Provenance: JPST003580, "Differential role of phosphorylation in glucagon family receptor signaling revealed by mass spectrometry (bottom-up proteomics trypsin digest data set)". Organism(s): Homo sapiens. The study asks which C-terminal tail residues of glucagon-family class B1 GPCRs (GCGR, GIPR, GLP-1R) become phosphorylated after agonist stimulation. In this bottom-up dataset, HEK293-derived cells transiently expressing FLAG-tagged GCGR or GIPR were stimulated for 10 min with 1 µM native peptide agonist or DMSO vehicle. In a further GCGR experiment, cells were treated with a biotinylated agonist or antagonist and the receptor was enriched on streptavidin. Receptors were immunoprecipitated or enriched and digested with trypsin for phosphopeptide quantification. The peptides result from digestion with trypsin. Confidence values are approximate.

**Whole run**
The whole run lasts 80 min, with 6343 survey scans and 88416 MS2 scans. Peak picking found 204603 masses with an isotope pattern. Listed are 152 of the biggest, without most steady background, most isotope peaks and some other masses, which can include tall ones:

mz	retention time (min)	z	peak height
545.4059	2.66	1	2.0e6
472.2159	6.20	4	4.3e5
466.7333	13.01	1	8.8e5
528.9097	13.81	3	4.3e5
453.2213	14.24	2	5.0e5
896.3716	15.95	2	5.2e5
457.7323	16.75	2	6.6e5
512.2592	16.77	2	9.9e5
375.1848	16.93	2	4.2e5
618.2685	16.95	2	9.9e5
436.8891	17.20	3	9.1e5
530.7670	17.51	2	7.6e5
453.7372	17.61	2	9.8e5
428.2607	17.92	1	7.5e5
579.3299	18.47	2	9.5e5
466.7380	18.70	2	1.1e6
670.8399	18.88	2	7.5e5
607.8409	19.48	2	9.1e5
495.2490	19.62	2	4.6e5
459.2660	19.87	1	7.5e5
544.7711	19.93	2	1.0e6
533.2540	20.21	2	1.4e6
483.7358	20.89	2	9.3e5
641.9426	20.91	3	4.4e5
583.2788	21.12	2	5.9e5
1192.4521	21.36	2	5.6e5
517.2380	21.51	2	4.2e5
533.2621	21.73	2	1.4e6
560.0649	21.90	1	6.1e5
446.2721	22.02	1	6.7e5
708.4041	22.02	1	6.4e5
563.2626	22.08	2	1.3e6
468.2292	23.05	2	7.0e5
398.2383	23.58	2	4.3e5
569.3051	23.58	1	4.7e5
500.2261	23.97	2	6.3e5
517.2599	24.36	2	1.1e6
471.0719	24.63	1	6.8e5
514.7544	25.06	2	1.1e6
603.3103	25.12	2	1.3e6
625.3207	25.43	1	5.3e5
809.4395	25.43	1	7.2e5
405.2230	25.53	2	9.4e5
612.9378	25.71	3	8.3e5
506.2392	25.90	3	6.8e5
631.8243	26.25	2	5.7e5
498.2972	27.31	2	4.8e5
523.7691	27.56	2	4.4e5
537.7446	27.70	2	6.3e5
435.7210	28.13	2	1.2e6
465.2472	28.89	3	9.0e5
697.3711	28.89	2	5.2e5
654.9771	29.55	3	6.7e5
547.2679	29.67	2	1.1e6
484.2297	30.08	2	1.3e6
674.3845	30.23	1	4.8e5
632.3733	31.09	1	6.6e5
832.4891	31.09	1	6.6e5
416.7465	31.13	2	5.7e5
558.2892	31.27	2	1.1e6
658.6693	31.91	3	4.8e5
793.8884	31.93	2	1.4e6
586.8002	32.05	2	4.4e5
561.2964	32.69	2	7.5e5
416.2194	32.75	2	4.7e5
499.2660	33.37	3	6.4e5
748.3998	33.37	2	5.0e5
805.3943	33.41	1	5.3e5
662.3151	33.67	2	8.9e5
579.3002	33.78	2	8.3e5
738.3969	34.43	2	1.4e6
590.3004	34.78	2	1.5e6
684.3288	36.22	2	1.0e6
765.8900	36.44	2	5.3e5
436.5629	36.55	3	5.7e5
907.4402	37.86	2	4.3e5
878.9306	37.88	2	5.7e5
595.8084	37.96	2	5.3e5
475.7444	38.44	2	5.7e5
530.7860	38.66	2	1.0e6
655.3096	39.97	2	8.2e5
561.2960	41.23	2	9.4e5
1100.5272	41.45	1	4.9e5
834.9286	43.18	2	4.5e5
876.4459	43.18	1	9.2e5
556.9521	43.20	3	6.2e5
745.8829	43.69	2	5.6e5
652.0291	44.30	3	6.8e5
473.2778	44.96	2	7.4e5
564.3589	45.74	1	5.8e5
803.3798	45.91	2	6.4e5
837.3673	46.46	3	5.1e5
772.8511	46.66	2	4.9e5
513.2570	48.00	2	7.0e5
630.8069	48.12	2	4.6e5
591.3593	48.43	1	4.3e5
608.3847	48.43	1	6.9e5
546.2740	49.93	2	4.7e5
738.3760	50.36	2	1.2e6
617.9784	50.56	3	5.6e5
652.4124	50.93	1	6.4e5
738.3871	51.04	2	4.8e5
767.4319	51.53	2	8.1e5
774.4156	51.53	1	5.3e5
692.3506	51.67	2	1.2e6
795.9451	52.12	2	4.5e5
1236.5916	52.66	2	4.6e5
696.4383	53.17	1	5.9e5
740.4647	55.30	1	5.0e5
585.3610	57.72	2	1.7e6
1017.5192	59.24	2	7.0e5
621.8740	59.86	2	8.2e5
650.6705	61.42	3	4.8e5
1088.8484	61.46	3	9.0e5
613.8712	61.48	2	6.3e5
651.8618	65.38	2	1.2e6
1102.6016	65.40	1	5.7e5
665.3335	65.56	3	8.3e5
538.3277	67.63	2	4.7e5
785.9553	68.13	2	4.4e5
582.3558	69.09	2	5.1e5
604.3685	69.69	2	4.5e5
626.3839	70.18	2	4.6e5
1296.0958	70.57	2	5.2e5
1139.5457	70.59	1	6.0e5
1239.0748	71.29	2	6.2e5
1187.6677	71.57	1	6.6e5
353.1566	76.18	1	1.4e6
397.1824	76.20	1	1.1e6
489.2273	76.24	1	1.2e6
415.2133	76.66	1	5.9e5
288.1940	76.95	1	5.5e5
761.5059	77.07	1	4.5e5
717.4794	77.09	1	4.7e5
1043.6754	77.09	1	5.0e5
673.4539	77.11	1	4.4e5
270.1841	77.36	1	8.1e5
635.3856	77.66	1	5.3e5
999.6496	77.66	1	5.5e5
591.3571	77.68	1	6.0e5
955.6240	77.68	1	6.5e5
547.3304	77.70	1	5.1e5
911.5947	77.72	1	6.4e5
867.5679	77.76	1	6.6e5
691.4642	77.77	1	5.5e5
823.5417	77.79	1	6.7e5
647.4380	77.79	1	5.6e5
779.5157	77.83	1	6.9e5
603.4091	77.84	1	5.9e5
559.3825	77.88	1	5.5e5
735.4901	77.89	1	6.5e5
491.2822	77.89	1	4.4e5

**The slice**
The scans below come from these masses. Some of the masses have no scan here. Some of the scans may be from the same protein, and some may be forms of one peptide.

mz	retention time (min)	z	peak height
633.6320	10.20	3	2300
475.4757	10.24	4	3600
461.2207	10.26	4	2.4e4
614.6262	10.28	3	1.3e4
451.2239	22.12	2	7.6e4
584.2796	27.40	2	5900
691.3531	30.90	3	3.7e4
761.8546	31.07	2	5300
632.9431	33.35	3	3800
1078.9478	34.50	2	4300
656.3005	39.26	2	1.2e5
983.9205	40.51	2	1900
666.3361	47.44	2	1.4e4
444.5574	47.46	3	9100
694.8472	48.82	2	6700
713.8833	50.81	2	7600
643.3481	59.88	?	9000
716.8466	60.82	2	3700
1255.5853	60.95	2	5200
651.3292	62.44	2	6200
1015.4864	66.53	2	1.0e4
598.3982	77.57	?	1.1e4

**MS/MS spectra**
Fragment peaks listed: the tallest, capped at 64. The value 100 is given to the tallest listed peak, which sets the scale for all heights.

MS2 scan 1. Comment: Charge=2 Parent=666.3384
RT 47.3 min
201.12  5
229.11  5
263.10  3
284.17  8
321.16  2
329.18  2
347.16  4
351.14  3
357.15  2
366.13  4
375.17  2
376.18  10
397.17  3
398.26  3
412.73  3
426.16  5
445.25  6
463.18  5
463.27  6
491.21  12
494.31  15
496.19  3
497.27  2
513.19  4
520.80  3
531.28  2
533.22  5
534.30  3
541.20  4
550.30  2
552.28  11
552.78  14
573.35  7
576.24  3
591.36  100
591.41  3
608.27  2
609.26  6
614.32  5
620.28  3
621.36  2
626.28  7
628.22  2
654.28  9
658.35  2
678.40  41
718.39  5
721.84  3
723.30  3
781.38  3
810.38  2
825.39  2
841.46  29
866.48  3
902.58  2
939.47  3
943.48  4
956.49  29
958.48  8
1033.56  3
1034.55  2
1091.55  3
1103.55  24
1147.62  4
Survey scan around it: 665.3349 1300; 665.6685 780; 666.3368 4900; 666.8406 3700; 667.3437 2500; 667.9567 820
What each peak is:
284.17  y2
494.31  y4
591.36  y5
678.40  y6
841.46  y7
956.49  y8
1103.55  y9
552.28  y9++
229.11  b2
376.18  b3
491.21  b4
654.28  b5
723.30  b6-H2O
201.12  a2
626.28  a5
366.13  internal-DYS
426.16  internal-FDY
463.18  internal-DYSP
552.78  y9++ M+1
Candidate peptides:
#1 DLFDYSPPLHK (prob. 99%)
From: Bcl-2-associated transcription factor 1 (BCLAF1, Q9NYF8)

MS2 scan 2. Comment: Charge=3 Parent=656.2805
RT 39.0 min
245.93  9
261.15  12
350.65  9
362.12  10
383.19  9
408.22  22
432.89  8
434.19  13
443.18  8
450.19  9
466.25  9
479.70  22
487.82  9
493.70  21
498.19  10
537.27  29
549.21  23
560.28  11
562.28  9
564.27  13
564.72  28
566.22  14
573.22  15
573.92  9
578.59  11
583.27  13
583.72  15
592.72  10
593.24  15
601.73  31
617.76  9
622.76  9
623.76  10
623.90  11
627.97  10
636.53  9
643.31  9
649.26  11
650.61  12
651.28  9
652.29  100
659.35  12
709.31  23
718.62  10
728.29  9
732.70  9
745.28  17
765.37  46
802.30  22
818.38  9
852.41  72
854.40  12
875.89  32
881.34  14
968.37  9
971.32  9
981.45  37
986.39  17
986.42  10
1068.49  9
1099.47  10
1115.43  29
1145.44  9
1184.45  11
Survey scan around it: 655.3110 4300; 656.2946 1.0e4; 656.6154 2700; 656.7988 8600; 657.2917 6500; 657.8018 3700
What each peak is:
261.15  y2
408.22  y3
537.27  y4
652.29  y5
765.37  y6
383.19  y6++
852.41  y7
981.45  y8
1068.49  y9
583.27  y10++
709.31  y12++
875.89  y14++
802.30  b6
450.19  b7++
986.39  b8
493.70  b8++
1115.43  b9
601.73  b10++
881.34  b7-H2O
968.37  b8-H2O
549.21  b9-H2O++
1184.45  b10-H2O
649.26  b11-H2O++
650.61  precursor-NH3+++
Candidate peptides:
#1 DTFE[Carbamidomethyl]HDPSESIDEFNK (prob. 35%)
#2 [Carbamidomethyl]-DTFEHDPSESIDEFNK (prob. 20%)
#3 DTFEH[Carbamidomethyl]DPSESIDEFNK (prob. 10%)
Same sequence; the site is what is uncertain.
From: Bcl-2-associated transcription factor 1 (BCLAF1, Q9NYF8), if the peptide is right

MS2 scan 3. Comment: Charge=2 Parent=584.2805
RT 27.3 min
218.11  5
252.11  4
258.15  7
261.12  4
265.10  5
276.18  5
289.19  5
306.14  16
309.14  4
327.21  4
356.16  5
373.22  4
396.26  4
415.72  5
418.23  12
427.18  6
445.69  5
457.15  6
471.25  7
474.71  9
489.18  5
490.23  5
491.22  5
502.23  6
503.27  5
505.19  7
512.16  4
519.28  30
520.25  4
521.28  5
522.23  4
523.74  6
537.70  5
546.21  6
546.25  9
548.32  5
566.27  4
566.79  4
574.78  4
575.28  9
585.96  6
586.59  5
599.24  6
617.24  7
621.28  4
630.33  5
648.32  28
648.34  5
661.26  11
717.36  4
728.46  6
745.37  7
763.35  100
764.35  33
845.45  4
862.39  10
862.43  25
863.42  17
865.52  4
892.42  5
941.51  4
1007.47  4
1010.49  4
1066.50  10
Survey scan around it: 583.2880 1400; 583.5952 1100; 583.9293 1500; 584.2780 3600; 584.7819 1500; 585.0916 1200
What each peak is:
289.19  y3
418.23  y4
519.28  y5
648.32  y6
763.35  y7
862.43  y8
1066.50  y10
306.14  b3
520.25  b5
502.23  b5-H2O
575.28  precursor-H2O++
Candidate peptides:
#1 TGFVDETEAAK (prob. 99%)
From: FIGNL1-interacting regulator of recombination and mitosis (FIRRM, Q9NSG2)

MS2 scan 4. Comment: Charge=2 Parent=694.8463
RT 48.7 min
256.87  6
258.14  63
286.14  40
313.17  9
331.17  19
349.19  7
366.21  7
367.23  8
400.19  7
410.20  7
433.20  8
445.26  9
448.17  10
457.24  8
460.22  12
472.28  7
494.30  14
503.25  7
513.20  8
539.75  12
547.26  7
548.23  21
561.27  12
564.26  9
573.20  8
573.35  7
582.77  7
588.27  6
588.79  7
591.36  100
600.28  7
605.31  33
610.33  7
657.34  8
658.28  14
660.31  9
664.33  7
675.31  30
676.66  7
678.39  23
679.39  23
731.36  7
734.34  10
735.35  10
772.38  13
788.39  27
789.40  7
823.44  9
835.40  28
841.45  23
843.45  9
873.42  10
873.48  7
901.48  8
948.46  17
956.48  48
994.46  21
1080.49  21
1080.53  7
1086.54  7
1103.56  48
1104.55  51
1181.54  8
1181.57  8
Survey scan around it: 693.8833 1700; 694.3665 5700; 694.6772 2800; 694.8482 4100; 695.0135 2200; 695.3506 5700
Against scan 1, this peptide measures about 57.02 Da heavier. The peaks in common include scan 1's y4, y5, y6, y7, y8 and y9. Moved by the same mass: scan 1's b2 to 286.14, b3 to 433.20, b4 to 548.23.
What each peak is:
494.30  y4
591.36  y5
678.39  y6
841.45  y7
956.48  y8
1103.56  y9
286.14  b2
433.20  b3
548.23  b4
823.44  y7-H2O
1086.54  y9-NH3
258.14  a2
513.20  internal-FDYS
Candidate peptides:
#1 [Carbamidomethyl]-DLFDYSPPLHK (prob. 70%)
From: Bcl-2-associated transcription factor 1 (BCLAF1, Q9NYF8), if the peptide is right

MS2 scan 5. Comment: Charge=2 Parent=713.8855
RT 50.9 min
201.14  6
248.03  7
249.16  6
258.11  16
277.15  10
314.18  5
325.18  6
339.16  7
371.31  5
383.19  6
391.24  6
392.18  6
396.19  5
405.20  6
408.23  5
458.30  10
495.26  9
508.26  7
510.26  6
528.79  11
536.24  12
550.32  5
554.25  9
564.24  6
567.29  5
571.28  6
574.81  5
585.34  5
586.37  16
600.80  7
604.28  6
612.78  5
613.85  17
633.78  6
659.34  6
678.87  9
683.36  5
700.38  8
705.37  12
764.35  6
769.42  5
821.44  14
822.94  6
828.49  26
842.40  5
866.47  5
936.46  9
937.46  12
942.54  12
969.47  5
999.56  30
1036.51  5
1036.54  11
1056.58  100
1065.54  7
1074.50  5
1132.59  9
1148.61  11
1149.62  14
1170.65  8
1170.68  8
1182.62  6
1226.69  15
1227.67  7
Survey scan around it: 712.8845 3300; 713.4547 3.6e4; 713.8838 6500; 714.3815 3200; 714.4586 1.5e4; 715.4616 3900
What each peak is:
458.30  y4
586.37  y5
828.49  y7
942.54  y8
999.56  y9
1056.58  y10
528.79  y10++
585.34  y11++
1226.69  y12
613.85  y12++
258.11  b3
969.47  b10
1065.54  b11-NH3
705.37  precursor-NH3++
Candidate peptides:
#1 AEGLGGNIEQLVAR (prob. 99%)
From: Transportin-1 (TNPO1, Q92973)

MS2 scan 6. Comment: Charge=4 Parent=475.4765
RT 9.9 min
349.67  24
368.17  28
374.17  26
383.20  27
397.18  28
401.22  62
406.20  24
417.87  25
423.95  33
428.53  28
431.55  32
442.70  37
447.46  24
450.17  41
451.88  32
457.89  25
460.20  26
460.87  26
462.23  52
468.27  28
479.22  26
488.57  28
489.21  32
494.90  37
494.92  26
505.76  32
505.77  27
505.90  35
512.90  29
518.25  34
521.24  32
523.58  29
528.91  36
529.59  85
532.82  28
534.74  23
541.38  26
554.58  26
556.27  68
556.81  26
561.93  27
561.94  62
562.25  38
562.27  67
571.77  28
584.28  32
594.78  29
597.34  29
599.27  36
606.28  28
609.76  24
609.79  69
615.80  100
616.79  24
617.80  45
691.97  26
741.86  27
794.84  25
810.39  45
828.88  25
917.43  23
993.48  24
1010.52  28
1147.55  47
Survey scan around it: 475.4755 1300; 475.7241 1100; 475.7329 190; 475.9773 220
What each peak is:
401.22  y3
810.39  y6
462.23  y7++
1010.52  y8
505.76  y8++
1147.55  y9
383.20  y9+++
617.80  y10++
457.89  y11+++
529.59  y13+++
561.93  y14+++
397.18  y6-NH3++
993.48  y8-NH3
741.86  y12-NH3++
Candidate peptides:
#1 NTPSQHSHSIQH[Carbamidomethyl]SPER (prob. 70%)
From: Bcl-2-associated transcription factor 1 (BCLAF1, Q9NYF8), if the peptide is right

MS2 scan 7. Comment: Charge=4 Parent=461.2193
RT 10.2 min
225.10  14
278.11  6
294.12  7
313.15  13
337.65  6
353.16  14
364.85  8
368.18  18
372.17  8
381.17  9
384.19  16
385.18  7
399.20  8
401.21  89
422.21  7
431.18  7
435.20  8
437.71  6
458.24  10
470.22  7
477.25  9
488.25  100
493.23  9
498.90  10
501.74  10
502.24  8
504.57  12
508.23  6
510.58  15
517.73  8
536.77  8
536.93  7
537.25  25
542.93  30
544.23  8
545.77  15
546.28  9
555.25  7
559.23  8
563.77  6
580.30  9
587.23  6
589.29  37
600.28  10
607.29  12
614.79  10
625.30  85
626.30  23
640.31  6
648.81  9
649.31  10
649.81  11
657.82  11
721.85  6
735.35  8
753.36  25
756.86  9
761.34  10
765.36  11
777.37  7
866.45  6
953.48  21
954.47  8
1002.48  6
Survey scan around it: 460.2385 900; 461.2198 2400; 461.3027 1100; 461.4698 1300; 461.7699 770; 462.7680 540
What each peak is:
401.21  y3
488.25  y4
625.30  y5
753.36  y6
866.45  y7
953.48  y8
477.25  y8++
545.77  y9++
589.29  y10++
657.82  y11++
721.85  y12++
765.36  y13++
510.58  y13+++
542.93  y14+++
313.15  b3
384.19  y3-NH3
607.29  y5-H2O
735.35  y6-H2O
368.18  y6-H2O++
648.81  y11-H2O++
649.31  y11-NH3++
756.86  y13-NH3++
600.28  b11-H2O++
225.10  internal-HS
353.16  internal-SQH
649.81  y11-NH3++ M+1
Candidate peptides:
#1 NTPSQHSHSIQHSPER (prob. 99%)
From: Bcl-2-associated transcription factor 1 (BCLAF1, Q9NYF8)

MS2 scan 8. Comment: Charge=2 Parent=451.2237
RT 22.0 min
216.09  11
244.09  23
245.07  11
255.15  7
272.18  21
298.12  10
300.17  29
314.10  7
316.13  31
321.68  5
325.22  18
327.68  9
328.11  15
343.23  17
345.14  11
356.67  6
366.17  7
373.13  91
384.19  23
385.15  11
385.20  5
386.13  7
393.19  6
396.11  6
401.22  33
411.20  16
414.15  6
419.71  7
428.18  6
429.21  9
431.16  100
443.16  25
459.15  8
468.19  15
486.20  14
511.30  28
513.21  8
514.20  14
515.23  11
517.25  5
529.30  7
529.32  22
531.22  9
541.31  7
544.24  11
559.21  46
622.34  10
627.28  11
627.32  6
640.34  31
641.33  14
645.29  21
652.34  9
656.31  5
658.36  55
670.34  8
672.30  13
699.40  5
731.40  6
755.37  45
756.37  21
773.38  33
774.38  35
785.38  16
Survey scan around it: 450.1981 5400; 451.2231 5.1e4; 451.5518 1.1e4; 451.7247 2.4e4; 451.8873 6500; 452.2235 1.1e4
What each peak is:
401.22  y3
529.32  y4
658.36  y5
244.09  b2
373.13  b3
384.19  y3-NH3
511.30  y4-H2O
640.34  y5-H2O
641.33  y5-NH3
755.37  y6-NH3
216.09  a2
345.14  a3
Candidate peptides:
#1 ENEKPER (prob. 55%)
#2 DQEEKPR (prob. 20%)
The fragments do not clearly separate these candidates.
From: Midasin (MDN1, Q9NU22), if the peptide is right

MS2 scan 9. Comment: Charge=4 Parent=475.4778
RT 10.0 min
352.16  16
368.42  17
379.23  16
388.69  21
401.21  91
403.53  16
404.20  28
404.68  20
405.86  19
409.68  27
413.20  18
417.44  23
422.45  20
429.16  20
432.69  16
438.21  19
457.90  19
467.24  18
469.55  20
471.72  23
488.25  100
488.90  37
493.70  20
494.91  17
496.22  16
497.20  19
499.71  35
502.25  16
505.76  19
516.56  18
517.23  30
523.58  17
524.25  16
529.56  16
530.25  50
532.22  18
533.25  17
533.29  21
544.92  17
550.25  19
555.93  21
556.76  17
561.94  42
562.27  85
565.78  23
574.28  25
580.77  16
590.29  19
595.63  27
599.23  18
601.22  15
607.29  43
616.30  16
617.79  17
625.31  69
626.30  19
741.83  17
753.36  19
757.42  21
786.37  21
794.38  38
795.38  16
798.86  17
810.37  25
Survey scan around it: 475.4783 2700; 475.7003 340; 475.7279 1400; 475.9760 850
What each peak is:
401.21  y3
488.25  y4
625.31  y5
753.36  y6
574.28  y9++
617.79  y10++
561.94  y14+++
595.63  y15+++
517.23  b9++
607.29  y5-H2O
565.78  y9-NH3++
Candidate peptides:
#1 NTPSQHSH[Carbamidomethyl]SIQHSPER (prob. 35%)
#2 [Carbamidomethyl]-NTPSQHSHSIQHSPER (prob. 20%)
#3 NTPSQH[Carbamidomethyl]SHSIQHSPER (prob. 5%)
Same sequence; the site is what is uncertain.
From: Bcl-2-associated transcription factor 1 (BCLAF1, Q9NYF8), if the peptide is right

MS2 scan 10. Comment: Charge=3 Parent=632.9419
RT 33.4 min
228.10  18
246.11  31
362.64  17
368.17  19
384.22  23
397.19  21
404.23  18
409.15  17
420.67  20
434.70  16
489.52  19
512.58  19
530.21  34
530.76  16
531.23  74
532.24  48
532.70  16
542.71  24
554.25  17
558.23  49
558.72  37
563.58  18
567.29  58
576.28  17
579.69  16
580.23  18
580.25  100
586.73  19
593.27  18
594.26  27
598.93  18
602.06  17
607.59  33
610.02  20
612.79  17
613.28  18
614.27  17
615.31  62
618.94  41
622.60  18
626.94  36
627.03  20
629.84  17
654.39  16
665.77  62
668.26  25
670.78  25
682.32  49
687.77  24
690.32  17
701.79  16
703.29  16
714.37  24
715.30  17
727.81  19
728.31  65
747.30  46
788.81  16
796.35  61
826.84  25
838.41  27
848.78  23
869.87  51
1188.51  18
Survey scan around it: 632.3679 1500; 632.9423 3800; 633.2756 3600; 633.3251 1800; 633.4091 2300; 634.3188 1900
What each peak is:
404.23  y3
567.29  y4
682.32  y5
838.41  y7
612.79  y10++
727.81  y12++
796.35  y13++
531.23  y13+++
869.87  y14++
580.25  y14+++
558.23  b5
530.21  b9++
558.72  b10++
665.77  b12++
747.30  b13++
626.94  precursor-H2O+++
Candidate peptides:
#1 GTFHDDRDDGVDYWAK (prob. 99%)
From: a variant or close relative of Bcl-2-associated transcription factor 1 (BCLAF1, Q9NYF8)

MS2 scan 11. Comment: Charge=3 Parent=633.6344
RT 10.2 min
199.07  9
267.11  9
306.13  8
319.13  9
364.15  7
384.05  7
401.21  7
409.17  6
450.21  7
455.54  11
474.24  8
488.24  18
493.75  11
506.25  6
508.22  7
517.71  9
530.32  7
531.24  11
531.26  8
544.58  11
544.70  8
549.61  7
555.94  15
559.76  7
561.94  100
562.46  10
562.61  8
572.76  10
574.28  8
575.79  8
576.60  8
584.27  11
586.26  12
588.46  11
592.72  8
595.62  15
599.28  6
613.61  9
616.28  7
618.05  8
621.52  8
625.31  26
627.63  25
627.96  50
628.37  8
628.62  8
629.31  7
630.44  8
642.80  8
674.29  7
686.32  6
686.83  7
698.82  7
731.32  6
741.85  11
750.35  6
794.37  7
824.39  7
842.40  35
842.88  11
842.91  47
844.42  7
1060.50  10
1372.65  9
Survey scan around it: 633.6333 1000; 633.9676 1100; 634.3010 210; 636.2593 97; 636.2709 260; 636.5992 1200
What each peak is:
401.21  y3
488.24  y4
574.28  y9++
686.32  y11++
750.35  y12++
842.40  y14++
741.85  y12-NH3++
199.07  b2-NH3
627.63  precursor-H2O+++
627.96  precursor-NH3+++
842.91  y14++ M+1
Candidate peptides:
#1 NTPSQHSHSIQH[Carbamidomethyl]SPER (prob. 20%)
#2 NTPSQHSH[Carbamidomethyl]SIQHSPER (prob. 15%)
Same sequence; the site is what is uncertain.
From: Bcl-2-associated transcription factor 1 (BCLAF1, Q9NYF8), if the peptide is right

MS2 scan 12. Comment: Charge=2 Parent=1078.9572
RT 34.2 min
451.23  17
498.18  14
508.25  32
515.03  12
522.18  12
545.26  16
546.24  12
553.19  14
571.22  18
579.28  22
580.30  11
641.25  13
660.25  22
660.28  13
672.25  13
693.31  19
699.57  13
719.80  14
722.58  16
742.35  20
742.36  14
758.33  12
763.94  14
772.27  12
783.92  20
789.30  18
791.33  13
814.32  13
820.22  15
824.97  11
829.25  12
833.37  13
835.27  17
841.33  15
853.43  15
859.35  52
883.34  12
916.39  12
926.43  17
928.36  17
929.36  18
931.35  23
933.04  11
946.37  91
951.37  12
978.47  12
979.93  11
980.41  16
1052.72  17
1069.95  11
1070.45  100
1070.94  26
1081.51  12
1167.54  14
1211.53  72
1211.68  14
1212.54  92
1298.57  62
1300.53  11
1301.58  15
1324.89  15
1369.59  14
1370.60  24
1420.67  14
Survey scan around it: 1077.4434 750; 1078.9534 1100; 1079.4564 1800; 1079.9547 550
What each peak is:
451.23  y3
508.25  y4
579.28  y5
742.35  y6
1211.53  y10
1298.57  y11
1369.59  y12
660.25  b6
859.35  b8
946.37  b9
1300.53  b12
841.33  b8-H2O
928.36  b9-H2O
929.36  b9-NH3
1069.95  precursor-H2O++
1070.45  precursor-NH3++
1212.54  y10 M+1
Candidate peptides:
#1 AEENTDQASPQEDYAGFER (prob. 99%)
From: Midasin (MDN1, Q9NU22)

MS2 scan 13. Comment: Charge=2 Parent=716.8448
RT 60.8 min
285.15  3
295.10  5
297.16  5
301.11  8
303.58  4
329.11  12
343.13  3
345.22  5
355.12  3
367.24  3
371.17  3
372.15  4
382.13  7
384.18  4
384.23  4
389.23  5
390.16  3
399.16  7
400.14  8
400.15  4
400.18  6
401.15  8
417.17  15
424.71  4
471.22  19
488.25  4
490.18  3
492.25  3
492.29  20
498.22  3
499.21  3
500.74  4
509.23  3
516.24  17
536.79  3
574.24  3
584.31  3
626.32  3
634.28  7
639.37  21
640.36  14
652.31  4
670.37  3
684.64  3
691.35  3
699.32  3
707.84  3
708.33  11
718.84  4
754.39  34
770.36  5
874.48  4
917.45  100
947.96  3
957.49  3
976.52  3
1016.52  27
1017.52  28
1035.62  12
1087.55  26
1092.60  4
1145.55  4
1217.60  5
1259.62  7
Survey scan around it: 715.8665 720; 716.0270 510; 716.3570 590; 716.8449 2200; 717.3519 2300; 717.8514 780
What each peak is:
345.22  y3
492.29  y4
639.37  y5
754.39  y6
917.45  y7
1016.52  y8
1087.55  y9
417.17  b5
516.24  b6
329.11  b4-NH3
399.16  b5-H2O
400.15  b5-NH3
498.22  b6-H2O
499.21  b6-NH3
707.84  precursor-H2O++
708.33  precursor-NH3++
1017.52  y8 M+1
Candidate peptides:
#1 SSGNAVYDFFIGR (prob. 99%)
From: Delta(14)-sterol reductase LBR (LBR, Q14739)

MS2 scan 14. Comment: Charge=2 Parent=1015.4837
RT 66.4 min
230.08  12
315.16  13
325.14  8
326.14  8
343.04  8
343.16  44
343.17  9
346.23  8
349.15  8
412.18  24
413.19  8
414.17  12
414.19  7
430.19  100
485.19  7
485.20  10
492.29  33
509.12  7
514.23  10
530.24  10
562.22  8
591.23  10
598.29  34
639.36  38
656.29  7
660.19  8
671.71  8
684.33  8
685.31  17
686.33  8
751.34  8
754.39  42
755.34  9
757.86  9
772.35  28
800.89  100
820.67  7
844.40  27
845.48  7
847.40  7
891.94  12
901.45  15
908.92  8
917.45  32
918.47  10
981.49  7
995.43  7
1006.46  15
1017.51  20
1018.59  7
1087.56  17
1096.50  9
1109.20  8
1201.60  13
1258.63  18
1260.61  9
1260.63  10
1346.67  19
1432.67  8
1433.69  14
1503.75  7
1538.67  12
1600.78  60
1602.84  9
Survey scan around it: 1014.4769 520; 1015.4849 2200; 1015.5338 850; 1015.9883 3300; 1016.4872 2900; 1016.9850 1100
Compared with scan 13, the neutral mass is about 597.28 Da heavier. The peaks in common include scan 13's y4, y5, y6, y7 and y9.
What each peak is:
492.29  y4
639.36  y5
754.39  y6
917.45  y7
1087.56  y9
1201.60  y10
1258.63  y11
1432.67  y13
1600.78  y15
800.89  y15++
844.40  y16++
230.08  b2
343.16  b3
430.19  b4
598.29  b6
685.31  b7
772.35  b8
1538.67  b15
891.94  y17-H2O++
326.14  b3-NH3
412.18  b4-H2O
1096.50  b12-NH3
315.16  a3
Candidate peptides:
#1 NDLSPASSGNAVYDFFIGR (prob. 99%)
From: Delta(14)-sterol reductase LBR (LBR, Q14739)

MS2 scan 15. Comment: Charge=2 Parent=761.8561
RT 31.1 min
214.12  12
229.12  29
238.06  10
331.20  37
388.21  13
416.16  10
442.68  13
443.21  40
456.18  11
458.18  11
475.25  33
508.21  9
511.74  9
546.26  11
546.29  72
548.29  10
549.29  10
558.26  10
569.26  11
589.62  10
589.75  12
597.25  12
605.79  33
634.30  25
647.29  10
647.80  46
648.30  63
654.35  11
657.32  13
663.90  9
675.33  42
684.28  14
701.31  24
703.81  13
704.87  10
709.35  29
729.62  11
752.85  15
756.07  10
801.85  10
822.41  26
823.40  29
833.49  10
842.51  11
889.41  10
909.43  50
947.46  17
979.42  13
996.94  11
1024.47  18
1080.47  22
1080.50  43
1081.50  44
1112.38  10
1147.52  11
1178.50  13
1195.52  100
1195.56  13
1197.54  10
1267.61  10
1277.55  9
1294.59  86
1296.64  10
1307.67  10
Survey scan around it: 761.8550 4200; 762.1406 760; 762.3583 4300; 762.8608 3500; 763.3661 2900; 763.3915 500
What each peak is:
331.20  y3
475.25  y5
546.29  y6
675.33  y7
822.41  y8
909.43  y9
1080.50  y11
1195.52  y12
1294.59  y13
647.80  y13++
229.12  b2
443.21  b4
701.31  b7
657.32  y7-H2O
1178.50  y12-NH3
589.75  y12-NH3++
703.81  y14-NH3++
597.25  b6-NH3
684.28  b7-NH3
752.85  precursor-H2O++
648.30  y13++ M+1
1081.50  y11 M+1
Candidate peptides:
#1 VEVDGNSFEASGPSK (prob. 99%)
From: Interleukin enhancer-binding factor 3 (ILF3, Q12906)

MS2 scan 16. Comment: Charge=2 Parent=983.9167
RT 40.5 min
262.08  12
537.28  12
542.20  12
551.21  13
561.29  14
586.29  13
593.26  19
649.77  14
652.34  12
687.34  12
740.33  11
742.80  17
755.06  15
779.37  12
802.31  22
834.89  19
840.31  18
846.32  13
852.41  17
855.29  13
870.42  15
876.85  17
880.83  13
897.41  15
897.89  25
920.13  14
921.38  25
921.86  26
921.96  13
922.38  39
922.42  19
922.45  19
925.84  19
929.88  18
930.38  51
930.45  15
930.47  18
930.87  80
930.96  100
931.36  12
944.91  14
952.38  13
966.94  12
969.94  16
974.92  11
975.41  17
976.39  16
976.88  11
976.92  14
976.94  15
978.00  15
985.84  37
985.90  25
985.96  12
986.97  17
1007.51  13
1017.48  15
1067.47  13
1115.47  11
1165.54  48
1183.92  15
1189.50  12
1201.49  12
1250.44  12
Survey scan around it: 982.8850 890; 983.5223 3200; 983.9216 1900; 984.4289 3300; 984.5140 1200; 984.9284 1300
What each peak is: no ion series assigned
Candidate peptides: no peptide assigned

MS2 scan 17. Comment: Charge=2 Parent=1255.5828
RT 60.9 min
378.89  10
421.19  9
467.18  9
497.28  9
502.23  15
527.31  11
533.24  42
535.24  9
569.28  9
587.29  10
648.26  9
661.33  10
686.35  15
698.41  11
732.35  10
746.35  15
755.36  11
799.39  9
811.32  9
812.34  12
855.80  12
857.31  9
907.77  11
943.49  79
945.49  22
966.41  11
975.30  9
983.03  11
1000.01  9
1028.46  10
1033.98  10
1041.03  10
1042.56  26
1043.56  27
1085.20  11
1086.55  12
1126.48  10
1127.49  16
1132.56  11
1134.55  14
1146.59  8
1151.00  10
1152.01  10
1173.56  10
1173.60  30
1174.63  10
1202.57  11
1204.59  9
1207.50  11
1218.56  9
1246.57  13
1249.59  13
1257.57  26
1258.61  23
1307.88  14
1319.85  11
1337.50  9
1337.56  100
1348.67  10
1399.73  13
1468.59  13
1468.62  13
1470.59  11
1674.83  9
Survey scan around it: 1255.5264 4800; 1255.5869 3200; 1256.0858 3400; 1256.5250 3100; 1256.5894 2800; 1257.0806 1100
What each peak is:
533.24  y4
648.26  y5
811.32  y6
1337.56  y12
1468.62  y13
502.23  b4
686.35  b6
943.49  b9
1042.56  b10
1173.60  b11
755.36  b7-H2O
1246.57  precursor-H2O++
1043.56  b10 M+1
Candidate peptides:
#1 VLEC[Carbamidomethyl]LASGIVMPDGSGIYDPC[Carbamidomethyl]EK (prob. 90%)
From: Interleukin enhancer-binding factor 3 (ILF3, Q12906)

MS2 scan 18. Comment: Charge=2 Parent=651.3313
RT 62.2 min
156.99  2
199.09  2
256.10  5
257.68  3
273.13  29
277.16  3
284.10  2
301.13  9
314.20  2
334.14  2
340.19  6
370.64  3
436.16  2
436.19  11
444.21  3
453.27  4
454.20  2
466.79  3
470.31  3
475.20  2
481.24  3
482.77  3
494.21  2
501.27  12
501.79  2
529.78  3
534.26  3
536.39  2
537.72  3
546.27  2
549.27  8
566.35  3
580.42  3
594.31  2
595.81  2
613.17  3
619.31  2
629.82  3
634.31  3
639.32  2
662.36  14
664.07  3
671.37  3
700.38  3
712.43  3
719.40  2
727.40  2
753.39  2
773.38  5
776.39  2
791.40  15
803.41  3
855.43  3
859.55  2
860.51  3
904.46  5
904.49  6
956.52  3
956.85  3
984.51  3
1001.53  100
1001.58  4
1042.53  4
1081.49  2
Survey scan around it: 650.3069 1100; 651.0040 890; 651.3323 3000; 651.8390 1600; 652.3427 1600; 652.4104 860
What each peak is:
436.19  y3
549.27  y4
662.36  y5
791.40  y6
904.49  y7
1001.53  y8
501.27  y8++
594.31  y9++
301.13  b2
753.39  b6
773.38  y6-H2O
984.51  y8-NH3
273.13  a2
340.19  internal-PLE
Candidate peptides:
#1 [Carbamidomethyl]-GWPLELLC[Carbamidomethyl]EK (prob. 85%)
From: Interleukin enhancer-binding factor 3 (ILF3, Q12906) (or a close relative)

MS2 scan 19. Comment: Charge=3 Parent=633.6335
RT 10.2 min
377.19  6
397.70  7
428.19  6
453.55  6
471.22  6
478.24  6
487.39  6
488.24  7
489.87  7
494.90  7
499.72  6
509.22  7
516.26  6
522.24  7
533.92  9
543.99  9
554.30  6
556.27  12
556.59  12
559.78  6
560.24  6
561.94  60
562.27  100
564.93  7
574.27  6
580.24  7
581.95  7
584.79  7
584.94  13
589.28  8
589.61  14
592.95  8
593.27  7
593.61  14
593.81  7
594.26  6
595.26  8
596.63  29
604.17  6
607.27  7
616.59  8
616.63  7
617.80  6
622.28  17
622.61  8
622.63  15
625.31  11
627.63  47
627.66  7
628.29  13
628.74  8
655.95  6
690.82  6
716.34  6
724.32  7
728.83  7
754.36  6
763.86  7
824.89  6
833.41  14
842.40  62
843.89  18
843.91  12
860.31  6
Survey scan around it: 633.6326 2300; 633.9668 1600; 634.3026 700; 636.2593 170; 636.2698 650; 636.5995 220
What each peak is:
488.24  y4
625.31  y5
377.19  y6++
617.80  y10++
842.40  y14++
561.94  y14+++
471.22  y4-NH3
627.63  precursor-H2O+++
562.27  y14+++ M+1
Candidate peptides:
#1 NTPSQHSH[Carbamidomethyl]SIQHSPER (prob. 25%)
#2 NTPSQH[Carbamidomethyl]SHSIQHSPER (prob. 10%)
Same sequence; the site is what is uncertain.
From: Bcl-2-associated transcription factor 1 (BCLAF1, Q9NYF8), if the peptide is right

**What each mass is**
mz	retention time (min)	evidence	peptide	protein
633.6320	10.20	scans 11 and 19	NTPSQHSH[Carbamidomethyl]SIQHSPER (only a guess)	BCLAF1, if the peptide is right
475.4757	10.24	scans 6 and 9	NTPSQHSHSIQH[Carbamidomethyl]SPER (uncertain)	BCLAF1, if the peptide is right
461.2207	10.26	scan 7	NTPSQHSHSIQHSPER	BCLAF1
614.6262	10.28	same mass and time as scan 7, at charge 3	NTPSQHSHSIQHSPER	BCLAF1
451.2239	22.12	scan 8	ENEKPER (uncertain)	MDN1, if the peptide is right
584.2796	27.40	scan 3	TGFVDETEAAK	FIRRM
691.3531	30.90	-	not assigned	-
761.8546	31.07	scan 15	VEVDGNSFEASGPSK	ILF3
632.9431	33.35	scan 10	GTFHDDRDDGVDYWAK	a variant or close relative of BCLAF1
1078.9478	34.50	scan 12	AEENTDQASPQEDYAGFER	MDN1
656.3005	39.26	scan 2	DTFE[Carbamidomethyl]HDPSESIDEFNK (only a guess)	BCLAF1, if the peptide is right
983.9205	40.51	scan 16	not assigned	-
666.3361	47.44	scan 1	DLFDYSPPLHK	BCLAF1
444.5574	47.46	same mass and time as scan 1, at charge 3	DLFDYSPPLHK	BCLAF1
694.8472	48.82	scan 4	[Carbamidomethyl]-DLFDYSPPLHK (uncertain)	BCLAF1, if the peptide is right
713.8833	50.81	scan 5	AEGLGGNIEQLVAR	TNPO1
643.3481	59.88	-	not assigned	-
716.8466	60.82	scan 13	SSGNAVYDFFIGR	LBR
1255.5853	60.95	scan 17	VLEC[Carbamidomethyl]LASGIVMPDGSGIYDPC[Carbamidomethyl]EK	ILF3
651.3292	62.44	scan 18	[Carbamidomethyl]-GWPLELLC[Carbamidomethyl]EK	ILF3 (or a close relative)
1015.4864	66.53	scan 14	NDLSPASSGNAVYDFFIGR	LBR
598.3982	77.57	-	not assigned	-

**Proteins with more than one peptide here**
- Scans 1, 7 and 10: 3 peptides of Bcl-2-associated transcription factor 1 (BCLAF1, Q9NYF8) or of its close relatives. Scans 2, 4, 6, 9, 11 and 19 may belong here too.
- Scans 13 and 14: 2 peptides of Delta(14)-sterol reductase LBR (LBR, Q14739). These scans cover residues 354-372 of its 615 residues.
- Scans 15, 17 and 18: 3 peptides of Interleukin enhancer-binding factor 3 (ILF3, Q12906). These scans cover residues 248-257, 275-297 and 436-450 of its 894 residues. 1 of the peptides could also come from a close relative.